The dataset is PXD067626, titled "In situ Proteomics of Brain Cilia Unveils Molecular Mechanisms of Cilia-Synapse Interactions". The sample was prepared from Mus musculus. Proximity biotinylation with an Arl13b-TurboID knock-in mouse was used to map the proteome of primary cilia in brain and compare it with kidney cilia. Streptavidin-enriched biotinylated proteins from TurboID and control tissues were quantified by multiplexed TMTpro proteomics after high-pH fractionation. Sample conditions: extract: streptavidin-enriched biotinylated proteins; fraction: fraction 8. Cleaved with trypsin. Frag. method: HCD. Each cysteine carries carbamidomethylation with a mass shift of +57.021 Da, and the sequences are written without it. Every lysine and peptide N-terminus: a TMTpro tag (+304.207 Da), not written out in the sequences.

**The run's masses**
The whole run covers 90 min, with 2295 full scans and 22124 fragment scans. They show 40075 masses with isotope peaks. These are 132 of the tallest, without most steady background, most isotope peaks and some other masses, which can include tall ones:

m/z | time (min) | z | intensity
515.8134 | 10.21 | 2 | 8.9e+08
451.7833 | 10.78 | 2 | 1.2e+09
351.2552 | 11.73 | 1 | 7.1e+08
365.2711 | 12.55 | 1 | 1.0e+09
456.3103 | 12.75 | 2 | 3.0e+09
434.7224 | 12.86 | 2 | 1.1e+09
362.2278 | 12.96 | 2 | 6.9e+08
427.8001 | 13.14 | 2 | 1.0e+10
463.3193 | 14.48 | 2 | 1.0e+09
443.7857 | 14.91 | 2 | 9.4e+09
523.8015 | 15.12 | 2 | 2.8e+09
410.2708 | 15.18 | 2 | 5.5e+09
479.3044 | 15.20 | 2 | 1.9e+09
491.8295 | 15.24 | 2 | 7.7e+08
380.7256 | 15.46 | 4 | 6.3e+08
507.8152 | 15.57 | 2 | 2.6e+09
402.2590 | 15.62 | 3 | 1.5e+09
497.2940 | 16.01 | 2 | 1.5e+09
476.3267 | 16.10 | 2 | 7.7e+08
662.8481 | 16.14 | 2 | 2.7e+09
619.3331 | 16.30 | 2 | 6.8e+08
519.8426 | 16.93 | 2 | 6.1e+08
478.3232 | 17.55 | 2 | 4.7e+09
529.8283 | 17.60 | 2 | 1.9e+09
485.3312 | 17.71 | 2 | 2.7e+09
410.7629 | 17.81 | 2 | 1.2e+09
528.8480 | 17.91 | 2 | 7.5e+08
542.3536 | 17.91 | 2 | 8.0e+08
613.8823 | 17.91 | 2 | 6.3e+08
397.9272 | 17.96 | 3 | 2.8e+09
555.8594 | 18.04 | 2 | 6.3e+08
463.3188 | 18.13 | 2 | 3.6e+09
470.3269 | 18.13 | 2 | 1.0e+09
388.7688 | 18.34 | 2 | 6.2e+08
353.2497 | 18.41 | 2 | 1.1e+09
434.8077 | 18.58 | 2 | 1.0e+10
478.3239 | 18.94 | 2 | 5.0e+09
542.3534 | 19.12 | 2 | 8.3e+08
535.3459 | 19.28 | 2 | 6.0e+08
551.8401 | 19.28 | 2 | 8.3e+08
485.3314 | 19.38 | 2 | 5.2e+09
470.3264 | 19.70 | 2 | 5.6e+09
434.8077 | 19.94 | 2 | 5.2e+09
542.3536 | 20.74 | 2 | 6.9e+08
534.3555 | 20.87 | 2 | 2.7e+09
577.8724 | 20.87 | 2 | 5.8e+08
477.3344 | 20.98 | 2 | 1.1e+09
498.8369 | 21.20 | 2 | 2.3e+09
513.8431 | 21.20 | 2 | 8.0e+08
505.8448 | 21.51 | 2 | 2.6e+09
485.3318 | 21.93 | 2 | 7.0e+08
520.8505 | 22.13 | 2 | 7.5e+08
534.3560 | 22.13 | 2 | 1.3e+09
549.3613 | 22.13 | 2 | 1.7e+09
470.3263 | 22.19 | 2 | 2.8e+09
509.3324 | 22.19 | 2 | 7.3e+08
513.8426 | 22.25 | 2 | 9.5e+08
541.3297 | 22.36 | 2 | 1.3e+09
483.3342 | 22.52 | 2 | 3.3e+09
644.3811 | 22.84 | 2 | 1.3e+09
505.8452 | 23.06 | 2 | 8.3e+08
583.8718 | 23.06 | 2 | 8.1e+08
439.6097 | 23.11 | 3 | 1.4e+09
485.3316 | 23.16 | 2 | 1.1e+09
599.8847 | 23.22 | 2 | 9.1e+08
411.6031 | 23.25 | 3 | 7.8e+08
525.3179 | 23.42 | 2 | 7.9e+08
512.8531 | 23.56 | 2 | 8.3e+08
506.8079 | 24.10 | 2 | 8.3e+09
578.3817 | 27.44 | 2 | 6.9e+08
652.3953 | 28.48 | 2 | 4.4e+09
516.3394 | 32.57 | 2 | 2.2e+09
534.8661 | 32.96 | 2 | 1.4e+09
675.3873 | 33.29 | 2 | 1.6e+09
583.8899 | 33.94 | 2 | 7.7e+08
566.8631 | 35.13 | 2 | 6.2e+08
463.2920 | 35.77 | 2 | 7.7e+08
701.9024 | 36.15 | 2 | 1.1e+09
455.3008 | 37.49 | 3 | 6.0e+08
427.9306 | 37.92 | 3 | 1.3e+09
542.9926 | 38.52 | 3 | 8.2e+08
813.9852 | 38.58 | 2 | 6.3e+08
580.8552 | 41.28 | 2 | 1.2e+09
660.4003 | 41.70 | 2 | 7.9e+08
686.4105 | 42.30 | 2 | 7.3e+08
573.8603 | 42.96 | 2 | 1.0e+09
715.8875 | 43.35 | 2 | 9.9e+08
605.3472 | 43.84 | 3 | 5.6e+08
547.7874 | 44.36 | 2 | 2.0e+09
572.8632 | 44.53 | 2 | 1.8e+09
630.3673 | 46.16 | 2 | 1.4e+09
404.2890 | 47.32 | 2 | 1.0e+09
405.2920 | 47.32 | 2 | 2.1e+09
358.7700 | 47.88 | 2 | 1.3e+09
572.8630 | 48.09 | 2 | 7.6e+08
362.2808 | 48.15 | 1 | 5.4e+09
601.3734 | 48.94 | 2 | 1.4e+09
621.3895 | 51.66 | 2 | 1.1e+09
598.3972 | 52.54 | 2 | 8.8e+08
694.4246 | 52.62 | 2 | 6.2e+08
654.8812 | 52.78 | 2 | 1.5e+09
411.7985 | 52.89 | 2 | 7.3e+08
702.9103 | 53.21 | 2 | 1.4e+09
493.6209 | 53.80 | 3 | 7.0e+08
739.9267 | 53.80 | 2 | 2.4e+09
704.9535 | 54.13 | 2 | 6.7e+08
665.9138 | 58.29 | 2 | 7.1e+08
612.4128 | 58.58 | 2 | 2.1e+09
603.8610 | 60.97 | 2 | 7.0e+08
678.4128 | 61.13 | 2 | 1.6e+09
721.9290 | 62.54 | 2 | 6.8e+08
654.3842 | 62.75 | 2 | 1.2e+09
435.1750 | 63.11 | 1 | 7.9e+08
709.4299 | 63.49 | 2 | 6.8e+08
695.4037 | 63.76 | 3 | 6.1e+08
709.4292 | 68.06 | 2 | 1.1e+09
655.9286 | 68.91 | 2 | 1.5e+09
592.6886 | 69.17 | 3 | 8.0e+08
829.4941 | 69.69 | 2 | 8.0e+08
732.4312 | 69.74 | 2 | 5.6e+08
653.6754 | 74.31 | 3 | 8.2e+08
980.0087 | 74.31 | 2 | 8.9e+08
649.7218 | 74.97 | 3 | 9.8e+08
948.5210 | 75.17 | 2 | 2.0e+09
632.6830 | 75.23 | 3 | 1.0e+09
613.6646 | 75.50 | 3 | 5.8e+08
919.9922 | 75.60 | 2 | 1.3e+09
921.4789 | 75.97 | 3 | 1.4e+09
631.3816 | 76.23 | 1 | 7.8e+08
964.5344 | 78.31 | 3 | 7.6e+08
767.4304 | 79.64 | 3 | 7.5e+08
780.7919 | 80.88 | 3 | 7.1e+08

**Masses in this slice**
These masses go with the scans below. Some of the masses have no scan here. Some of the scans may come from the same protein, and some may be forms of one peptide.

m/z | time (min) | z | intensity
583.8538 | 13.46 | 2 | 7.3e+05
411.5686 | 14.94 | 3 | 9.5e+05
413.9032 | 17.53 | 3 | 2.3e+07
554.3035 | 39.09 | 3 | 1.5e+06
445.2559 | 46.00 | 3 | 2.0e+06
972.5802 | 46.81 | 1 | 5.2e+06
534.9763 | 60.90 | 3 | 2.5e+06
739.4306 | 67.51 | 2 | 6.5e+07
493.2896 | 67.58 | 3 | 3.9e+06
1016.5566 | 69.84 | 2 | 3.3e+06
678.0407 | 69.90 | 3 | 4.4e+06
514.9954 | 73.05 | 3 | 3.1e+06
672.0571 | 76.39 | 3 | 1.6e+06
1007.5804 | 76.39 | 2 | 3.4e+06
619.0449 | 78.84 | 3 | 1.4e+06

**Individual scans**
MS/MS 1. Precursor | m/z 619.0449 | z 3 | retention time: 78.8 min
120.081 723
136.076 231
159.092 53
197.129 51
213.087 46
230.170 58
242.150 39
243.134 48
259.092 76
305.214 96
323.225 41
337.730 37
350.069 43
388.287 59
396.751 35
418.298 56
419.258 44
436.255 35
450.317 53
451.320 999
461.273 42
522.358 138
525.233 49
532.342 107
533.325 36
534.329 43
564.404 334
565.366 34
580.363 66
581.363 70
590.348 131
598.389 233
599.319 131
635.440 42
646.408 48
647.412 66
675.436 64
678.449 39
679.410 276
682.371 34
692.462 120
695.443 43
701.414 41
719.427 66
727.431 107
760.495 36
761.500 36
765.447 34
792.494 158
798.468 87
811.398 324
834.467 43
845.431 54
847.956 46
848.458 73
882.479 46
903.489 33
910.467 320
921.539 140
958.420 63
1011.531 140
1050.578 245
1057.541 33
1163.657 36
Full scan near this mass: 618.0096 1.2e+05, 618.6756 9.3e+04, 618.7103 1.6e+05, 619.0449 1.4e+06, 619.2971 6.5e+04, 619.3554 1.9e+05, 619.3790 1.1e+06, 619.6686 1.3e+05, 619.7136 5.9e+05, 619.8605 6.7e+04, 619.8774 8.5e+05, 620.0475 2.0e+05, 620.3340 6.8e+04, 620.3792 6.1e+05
Marked peaks: [(451.320, "y1"), (564.404, "y2"), (692.462, "y3"), (419.258, "b1"), (532.342, "b2"), (679.410, "b3"), (792.494, "b4"), (921.539, "b5"), (1050.578, "b6"), (1163.657, "b7"), (675.436, "y3-NH3"), (242.150, "int. IQ"), (243.134, "int. LE"), (259.092, "int. EE"), (120.081, "immonium F"), (305.214, "cleaved tag")]
Leading candidate: NLFLEEIQIK
Reliability: almost certain

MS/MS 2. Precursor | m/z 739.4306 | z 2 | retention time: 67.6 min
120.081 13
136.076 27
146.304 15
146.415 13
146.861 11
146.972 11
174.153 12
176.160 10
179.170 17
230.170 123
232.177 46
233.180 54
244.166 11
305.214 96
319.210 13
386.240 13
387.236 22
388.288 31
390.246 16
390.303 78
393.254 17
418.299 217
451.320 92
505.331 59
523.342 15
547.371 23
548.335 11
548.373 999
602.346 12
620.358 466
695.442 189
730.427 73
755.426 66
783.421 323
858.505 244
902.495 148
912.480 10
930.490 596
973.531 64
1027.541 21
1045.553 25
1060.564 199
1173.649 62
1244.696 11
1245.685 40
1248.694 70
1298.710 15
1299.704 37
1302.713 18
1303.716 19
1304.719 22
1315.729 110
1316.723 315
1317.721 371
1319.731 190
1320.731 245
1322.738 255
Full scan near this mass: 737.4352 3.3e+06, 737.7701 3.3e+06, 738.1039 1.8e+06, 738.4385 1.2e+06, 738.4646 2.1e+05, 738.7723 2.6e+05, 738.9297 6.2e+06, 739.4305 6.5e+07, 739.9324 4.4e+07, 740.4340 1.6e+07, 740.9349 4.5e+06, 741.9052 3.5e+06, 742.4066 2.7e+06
Marked peaks: [(451.320, "y1"), (548.373, "y2"), (695.442, "y3"), (858.505, "y4"), (973.531, "y5"), (1060.564, "y6"), (418.299, "b1"), (505.331, "b2"), (620.358, "b3"), (783.421, "b4"), (930.490, "b5"), (1027.541, "b6"), (602.346, "b3-H2O"), (912.480, "b5-H2O"), (390.303, "a1"), (755.426, "a4"), (902.495, "a5"), (730.427, "precursor-H2O^2+"), (120.081, "immonium F"), (136.076, "immonium Y"), (305.214, "cleaved tag")]
Leading candidate: LSDYFPK
Reliability: almost certain

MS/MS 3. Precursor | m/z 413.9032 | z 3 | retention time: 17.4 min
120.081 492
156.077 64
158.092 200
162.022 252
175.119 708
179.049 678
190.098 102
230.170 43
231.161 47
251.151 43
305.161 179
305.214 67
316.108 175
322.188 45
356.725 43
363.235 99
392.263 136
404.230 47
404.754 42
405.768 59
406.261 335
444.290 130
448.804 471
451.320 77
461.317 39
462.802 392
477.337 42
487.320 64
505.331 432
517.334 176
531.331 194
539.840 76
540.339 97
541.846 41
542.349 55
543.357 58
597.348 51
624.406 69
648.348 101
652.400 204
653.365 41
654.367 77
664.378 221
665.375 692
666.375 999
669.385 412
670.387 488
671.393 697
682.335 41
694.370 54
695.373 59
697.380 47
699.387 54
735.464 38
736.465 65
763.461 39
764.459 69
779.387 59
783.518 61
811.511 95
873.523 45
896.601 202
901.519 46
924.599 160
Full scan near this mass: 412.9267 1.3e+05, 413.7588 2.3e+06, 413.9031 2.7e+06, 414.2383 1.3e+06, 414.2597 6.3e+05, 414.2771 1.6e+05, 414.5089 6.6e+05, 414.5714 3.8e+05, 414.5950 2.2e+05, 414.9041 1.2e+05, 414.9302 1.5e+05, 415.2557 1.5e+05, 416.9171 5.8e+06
Marked peaks: [(179.049, "y1"), (316.108, "y2"), (682.335, "y6"), (779.387, "y7"), (461.317, "b1"), (231.161, "b1^2+"), (356.725, "b4^2+"), (811.511, "b5"), (406.261, "b5^2+"), (924.599, "b6"), (462.802, "b6^2+"), (531.331, "b7^2+"), (783.518, "a5"), (896.601, "a6"), (305.214, "cleaved tag")]
Leading candidate: RPPGVLHC
Reliability: almost certain

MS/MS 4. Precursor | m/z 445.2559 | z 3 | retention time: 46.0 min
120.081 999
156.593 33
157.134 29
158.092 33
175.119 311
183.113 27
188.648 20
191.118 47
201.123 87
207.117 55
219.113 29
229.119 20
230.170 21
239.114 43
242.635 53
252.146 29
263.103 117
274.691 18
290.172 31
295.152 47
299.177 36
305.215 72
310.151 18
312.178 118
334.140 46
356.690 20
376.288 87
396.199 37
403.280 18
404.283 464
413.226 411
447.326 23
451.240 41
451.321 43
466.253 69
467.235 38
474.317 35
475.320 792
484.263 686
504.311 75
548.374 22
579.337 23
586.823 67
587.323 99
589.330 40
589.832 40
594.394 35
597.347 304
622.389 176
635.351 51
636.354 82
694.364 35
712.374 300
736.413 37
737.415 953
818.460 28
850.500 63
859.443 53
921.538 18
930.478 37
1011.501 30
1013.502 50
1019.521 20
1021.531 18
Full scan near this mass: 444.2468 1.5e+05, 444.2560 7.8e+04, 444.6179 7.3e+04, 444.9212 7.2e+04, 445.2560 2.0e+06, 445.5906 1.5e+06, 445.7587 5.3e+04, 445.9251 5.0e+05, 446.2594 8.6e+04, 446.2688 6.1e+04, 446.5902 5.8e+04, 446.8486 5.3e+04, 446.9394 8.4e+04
Marked peaks: [(175.119, "y1"), (312.178, "y2"), (156.593, "y2^2+"), (413.226, "y3"), (207.117, "y3^2+"), (484.263, "y4"), (242.635, "y4^2+"), (597.347, "y5"), (299.177, "y5^2+"), (712.374, "y6"), (356.690, "y6^2+"), (859.443, "y7"), (930.478, "y8"), (404.283, "b1"), (475.320, "b2"), (622.389, "b3"), (737.415, "b4"), (850.500, "b5"), (921.538, "b6"), (158.092, "y1-NH3"), (295.152, "y2-NH3"), (396.199, "y3-NH3"), (466.253, "y4-H2O"), (467.235, "y4-NH3"), (579.337, "y5-H2O"), (290.172, "y5-H2O^2+"), (694.364, "y6-H2O"), (376.288, "a1"), (447.326, "a2"), (594.394, "a3"), (191.118, "int. AF-CO"), (201.123, "int. DL-CO"), (219.113, "int. AF"), (229.119, "int. DL"), (239.114, "int. TH"), (263.103, "int. FD"), (310.151, "int. ATH"), (334.140, "int. AFD"), (120.081, "immonium F"), (305.215, "cleaved tag")]
Leading candidate: VAFDLATHR
Reliability: almost certain

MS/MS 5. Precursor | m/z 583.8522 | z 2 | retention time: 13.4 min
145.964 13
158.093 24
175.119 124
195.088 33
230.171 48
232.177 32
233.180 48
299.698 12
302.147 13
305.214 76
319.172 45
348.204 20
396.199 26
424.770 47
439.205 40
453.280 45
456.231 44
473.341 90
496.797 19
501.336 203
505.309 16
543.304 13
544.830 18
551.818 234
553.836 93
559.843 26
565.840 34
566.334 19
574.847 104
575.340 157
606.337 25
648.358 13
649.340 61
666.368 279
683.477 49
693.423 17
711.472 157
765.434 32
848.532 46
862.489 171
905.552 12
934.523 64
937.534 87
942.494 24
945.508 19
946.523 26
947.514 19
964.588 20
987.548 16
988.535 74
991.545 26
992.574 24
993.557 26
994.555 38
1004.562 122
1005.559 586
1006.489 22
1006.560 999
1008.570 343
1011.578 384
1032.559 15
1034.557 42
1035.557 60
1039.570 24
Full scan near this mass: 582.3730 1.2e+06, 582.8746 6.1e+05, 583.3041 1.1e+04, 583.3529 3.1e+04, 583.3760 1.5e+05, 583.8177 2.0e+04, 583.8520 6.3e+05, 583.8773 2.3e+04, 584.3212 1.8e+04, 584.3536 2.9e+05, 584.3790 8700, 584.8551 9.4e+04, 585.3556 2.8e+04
Marked peaks: [(175.119, "y1"), (319.172, "y3"), (456.231, "y4"), (666.368, "y6"), (765.434, "y7"), (501.336, "b2"), (711.472, "b4"), (848.532, "b5"), (424.770, "b5^2+"), (905.552, "b6"), (453.280, "b6^2+"), (496.797, "b7^2+"), (158.093, "y1-NH3"), (302.147, "y3-NH3"), (439.205, "y4-NH3"), (648.358, "y6-H2O"), (649.340, "y6-NH3"), (473.341, "a2"), (683.477, "a4"), (574.847, "precursor-H2O^2+"), (575.340, "precursor-NH3^2+"), (348.204, "int. PIH"), (305.214, "cleaved tag")]
Leading candidate: PVPIHGSR
Reliability: almost certain

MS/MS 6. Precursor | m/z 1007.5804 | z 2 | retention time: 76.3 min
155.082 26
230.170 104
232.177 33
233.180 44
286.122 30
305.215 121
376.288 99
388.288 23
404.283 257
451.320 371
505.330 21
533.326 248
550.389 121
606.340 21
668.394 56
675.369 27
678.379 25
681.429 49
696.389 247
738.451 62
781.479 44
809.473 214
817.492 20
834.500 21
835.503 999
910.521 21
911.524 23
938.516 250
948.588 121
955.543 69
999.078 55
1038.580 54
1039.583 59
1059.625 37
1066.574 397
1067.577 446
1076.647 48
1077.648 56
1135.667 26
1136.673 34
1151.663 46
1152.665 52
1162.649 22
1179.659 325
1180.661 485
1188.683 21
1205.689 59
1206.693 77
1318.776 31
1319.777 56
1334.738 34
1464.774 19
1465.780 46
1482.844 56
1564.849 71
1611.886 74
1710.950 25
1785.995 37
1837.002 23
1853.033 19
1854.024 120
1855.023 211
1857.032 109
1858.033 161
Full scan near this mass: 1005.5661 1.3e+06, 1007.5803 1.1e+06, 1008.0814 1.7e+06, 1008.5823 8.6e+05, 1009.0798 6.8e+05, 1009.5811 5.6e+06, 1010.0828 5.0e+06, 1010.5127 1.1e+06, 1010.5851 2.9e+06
Marked peaks: [(451.320, "y1"), (550.389, "y2"), (681.429, "y3"), (738.451, "y4"), (835.503, "y5"), (948.588, "y6"), (1076.647, "y7"), (1205.689, "y8"), (1318.776, "y9"), (404.283, "b1"), (533.326, "b2"), (696.389, "b3"), (809.473, "b4"), (938.516, "b5"), (1066.574, "b6"), (1179.659, "b7"), (1464.774, "b10"), (1059.625, "y7-NH3"), (678.379, "b3-H2O"), (376.288, "a1"), (505.330, "a2"), (668.394, "a3"), (781.479, "a4"), (910.521, "a5"), (1038.580, "a6"), (1151.663, "a7"), (155.082, "int. PG"), (286.122, "int. PGM"), (305.215, "cleaved tag"), (911.524, "a5 13C"), (1039.583, "a6 13C"), (1067.577, "b6 13C"), (1077.648, "y7 13C"), (1152.665, "a7 13C"), (1206.693, "y8 13C")]
Leading candidate: VEYLEQLPGMVK
Reliability: almost certain

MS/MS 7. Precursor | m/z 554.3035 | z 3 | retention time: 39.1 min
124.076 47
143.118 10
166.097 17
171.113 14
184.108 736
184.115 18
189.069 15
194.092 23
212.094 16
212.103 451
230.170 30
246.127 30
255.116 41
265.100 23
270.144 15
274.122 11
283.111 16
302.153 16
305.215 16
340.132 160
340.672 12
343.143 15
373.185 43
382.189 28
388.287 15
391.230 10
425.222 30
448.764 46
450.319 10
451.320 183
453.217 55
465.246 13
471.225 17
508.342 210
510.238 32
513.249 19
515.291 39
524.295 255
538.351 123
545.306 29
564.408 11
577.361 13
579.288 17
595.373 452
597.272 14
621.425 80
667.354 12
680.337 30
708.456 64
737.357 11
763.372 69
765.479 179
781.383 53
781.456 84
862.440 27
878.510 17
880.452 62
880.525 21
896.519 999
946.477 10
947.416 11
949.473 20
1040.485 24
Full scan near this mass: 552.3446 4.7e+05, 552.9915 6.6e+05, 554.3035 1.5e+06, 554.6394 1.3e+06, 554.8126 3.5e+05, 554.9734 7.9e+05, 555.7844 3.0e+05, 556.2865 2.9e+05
Marked peaks: [(451.320, "y1"), (508.342, "y2"), (621.425, "y3"), (781.456, "y4"), (391.230, "y4^2+"), (880.525, "y5"), (465.246, "b1"), (579.288, "b2"), (680.337, "b3"), (781.383, "b4"), (880.452, "b5"), (1040.485, "b6"), (763.372, "b4-H2O"), (862.440, "b5-H2O"), (305.215, "cleaved tag")]
Leading candidate: CNTTVCLGK
Reliability: almost certain

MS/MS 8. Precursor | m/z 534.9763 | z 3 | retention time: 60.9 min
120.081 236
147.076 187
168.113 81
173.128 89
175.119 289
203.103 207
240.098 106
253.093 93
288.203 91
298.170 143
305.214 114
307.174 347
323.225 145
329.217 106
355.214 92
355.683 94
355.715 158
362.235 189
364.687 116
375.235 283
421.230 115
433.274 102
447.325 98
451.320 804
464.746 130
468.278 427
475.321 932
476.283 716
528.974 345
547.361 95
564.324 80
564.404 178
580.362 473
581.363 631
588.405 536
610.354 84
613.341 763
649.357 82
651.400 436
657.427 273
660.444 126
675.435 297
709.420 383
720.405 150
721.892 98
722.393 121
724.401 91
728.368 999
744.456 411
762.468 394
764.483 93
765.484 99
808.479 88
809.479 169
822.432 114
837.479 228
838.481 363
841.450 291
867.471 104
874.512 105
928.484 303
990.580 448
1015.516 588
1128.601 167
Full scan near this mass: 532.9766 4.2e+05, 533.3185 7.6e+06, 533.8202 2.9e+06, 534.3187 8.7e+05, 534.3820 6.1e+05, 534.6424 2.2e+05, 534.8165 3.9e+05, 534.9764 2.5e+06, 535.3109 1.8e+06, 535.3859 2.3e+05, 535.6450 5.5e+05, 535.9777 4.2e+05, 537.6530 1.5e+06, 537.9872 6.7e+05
Marked peaks: [(175.119, "y1"), (288.203, "y2"), (375.235, "y3"), (476.283, "y4"), (613.341, "y5"), (307.174, "y5^2+"), (728.368, "y6"), (364.687, "y6^2+"), (841.450, "y7"), (421.230, "y7^2+"), (928.484, "y8"), (464.746, "y8^2+"), (1015.516, "y9"), (1128.601, "y10"), (362.235, "b1"), (475.321, "b2"), (588.405, "b3"), (675.435, "b4"), (762.468, "b5"), (990.580, "b7"), (564.324, "b8^2+"), (298.170, "y5-H2O^2+"), (355.683, "y6-H2O^2+"), (657.427, "b4-H2O"), (744.456, "b5-H2O"), (649.357, "b10-H2O^2+"), (447.325, "a2"), (528.974, "precursor-H2O^3+"), (253.093, "int. DH"), (305.214, "cleaved tag")]
Leading candidate: GLLSSLDHTSIR
Reliability: almost certain

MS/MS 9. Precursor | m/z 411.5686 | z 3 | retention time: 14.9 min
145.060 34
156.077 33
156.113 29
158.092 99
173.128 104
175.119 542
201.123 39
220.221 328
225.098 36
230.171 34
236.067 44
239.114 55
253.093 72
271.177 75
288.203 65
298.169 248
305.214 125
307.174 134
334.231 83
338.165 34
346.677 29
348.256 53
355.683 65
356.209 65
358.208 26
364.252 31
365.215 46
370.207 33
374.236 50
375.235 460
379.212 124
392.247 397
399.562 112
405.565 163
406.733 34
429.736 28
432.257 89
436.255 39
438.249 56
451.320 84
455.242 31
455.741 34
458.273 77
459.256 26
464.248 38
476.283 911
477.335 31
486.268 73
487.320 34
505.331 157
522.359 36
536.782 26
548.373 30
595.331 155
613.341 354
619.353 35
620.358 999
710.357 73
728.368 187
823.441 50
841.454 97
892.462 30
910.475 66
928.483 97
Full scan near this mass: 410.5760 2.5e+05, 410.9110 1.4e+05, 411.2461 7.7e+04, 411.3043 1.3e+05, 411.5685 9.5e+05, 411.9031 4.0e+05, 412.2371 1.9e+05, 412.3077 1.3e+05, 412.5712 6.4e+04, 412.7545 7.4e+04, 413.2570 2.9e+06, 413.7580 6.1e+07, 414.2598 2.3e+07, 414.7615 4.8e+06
Against scan 8, this peptide measures about 370.22 Da lighter. The peaks in common include scan 8's y1, y2, y3, y4, y5, y5^2+, y6 and y7. Shifted by that mass, divided by the ion's charge: that scan's b5 to 392.247 (b1 here), b7 to 620.358 (b3 here), b8^2+ to 379.212 (b4^2+ here).
Marked peaks: [(175.119, "y1"), (288.203, "y2"), (375.235, "y3"), (476.283, "y4"), (613.341, "y5"), (307.174, "y5^2+"), (728.368, "y6"), (841.454, "y7"), (392.247, "b1"), (505.331, "b2"), (620.358, "b3"), (379.212, "b4^2+"), (429.736, "b5^2+"), (158.092, "y1-NH3"), (271.177, "y2-NH3"), (358.208, "y3-NH3"), (458.273, "y4-H2O"), (459.256, "y4-NH3"), (595.331, "y5-H2O"), (298.169, "y5-H2O^2+"), (710.357, "y6-H2O"), (355.683, "y6-H2O^2+"), (823.441, "y7-H2O"), (487.320, "b2-H2O"), (370.207, "b4-H2O^2+"), (464.248, "b6-H2O^2+"), (364.252, "a1"), (477.335, "a2"), (405.565, "precursor-H2O^3+"), (173.128, "int. SI-CO"), (201.123, "int. SI"), (225.098, "int. DH-CO"), (239.114, "int. HT"), (253.093, "int. DH"), (305.214, "cleaved tag")]
Leading candidate: SLDHTSIR
Reliability: almost certain

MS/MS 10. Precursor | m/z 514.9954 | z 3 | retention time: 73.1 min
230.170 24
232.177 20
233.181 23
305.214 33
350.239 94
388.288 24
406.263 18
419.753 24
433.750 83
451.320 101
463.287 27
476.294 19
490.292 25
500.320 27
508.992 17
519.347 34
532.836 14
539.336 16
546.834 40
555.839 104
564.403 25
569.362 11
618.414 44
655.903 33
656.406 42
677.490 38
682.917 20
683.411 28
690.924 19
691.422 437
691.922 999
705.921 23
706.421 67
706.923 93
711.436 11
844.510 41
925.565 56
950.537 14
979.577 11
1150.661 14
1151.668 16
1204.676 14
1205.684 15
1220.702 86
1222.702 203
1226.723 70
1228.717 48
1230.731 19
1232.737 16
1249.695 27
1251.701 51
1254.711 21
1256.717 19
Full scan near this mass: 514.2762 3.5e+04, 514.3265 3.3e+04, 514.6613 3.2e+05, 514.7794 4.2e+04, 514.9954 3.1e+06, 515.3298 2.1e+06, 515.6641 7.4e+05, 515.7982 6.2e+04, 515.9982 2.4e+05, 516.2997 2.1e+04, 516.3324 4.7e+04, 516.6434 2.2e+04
Marked peaks: [(451.320, "y1"), (564.403, "y2"), (677.490, "y3"), (925.565, "y5"), (463.287, "y5^2+"), (569.362, "y7^2+"), (406.263, "b1"), (519.347, "b2"), (618.414, "b3"), (979.577, "b6"), (508.992, "precursor-H2O^3+"), (305.214, "cleaved tag")]
Leading candidate: TLVPELIK with a sodium ion in place of a proton (+21.982 Da) (unlocalised)
Reliability: about even

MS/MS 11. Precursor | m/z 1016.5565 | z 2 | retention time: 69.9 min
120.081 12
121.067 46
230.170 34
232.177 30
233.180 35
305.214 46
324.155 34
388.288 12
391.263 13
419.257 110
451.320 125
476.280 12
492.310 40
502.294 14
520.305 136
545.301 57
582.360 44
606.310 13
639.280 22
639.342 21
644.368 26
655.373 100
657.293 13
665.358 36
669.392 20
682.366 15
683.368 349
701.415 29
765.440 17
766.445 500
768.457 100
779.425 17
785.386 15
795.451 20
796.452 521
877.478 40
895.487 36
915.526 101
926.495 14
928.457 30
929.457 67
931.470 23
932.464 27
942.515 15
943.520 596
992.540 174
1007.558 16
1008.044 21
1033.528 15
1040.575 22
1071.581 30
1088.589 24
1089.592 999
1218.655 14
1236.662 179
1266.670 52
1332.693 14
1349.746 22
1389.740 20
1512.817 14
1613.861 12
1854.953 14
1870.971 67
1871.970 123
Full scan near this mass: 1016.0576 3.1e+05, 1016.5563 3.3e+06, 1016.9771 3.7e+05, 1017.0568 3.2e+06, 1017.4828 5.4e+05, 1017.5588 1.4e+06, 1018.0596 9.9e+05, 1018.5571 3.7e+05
Marked peaks: [(451.320, "y1"), (582.360, "y2"), (669.392, "y3"), (766.445, "y4"), (895.487, "y5"), (992.540, "y6"), (1089.592, "y7"), (545.301, "y7^2+"), (1236.662, "y8"), (1349.746, "y9"), (1512.817, "y10"), (1613.861, "y11"), (419.257, "b1"), (520.305, "b2"), (683.368, "b3"), (796.452, "b4"), (943.520, "b5"), (1040.575, "b6"), (1266.670, "b8"), (877.478, "y5-H2O"), (1071.581, "y7-H2O"), (1218.655, "y8-H2O"), (502.294, "b2-H2O"), (665.358, "b3-H2O"), (779.425, "b4-NH3"), (926.495, "b5-NH3"), (391.263, "a1"), (492.310, "a2"), (655.373, "a3"), (768.457, "a4"), (915.526, "a5"), (1007.558, "precursor-H2O^2+"), (1008.044, "precursor-NH3^2+"), (324.155, "int. PPE"), (639.280, "int. PPEPSM"), (120.081, "immonium F"), (305.214, "cleaved tag")]
Leading candidate: NTYIFPPEPSMK
Reliability: almost certain

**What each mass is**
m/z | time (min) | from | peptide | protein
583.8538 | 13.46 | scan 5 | PVPIHGSR | Cnp
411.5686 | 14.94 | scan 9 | SLDHTSIR | Cyc1
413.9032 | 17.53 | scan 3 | RPPGVLHC | Cnp
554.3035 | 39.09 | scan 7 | CNTTVCLGK | Scyl1
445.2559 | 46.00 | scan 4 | VAFDLATHR | Mmut
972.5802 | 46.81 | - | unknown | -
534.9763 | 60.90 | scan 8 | GLLSSLDHTSIR | Cyc1
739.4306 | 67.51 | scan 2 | LSDYFPK | Cyc1
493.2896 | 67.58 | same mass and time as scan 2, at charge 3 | LSDYFPK | Cyc1
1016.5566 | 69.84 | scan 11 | NTYIFPPEPSMK | Mmut
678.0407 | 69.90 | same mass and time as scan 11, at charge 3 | NTYIFPPEPSMK | Mmut
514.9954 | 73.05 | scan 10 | TLVPELIK + a sodium ion in place of a proton (+21.982 Da) (site open) (only a guess) | Mmut, if the peptide is right
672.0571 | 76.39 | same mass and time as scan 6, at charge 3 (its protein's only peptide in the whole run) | VEYLEQLPGMVK | Gstm4 (rests on one peptide)
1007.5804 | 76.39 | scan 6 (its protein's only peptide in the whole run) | VEYLEQLPGMVK | Gstm4 (rests on one peptide)
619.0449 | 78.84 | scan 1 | NLFLEEIQIK | Scyl1

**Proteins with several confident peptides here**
- Scans 1 and 7: 2 peptides of N-terminal kinase-like protein (Scyl1, Q9EQC5). These scans cover residues 276-285 and 446-454 of its 806 residues.
- Scans 2, 8 and 9: 3 peptides of Cytochrome c1, heme protein, mitochondrial (Cyc1, Q9D0M3). These scans cover residues 100-111 and 171-177 of its 325 residues.
- Scans 3 and 5: 2 peptides of 2',3'-cyclic-nucleotide 3'-phosphodiesterase (Cnp, P16330). These scans cover residues 244-251 and 402-409 of its 420 residues.
- Scans 4 and 11: 2 peptides of Methylmalonyl-CoA mutase, mitochondrial (Mmut, P16332). These scans cover residues 134-142 and 227-238 of its 748 residues. Scan 10 may belong here too.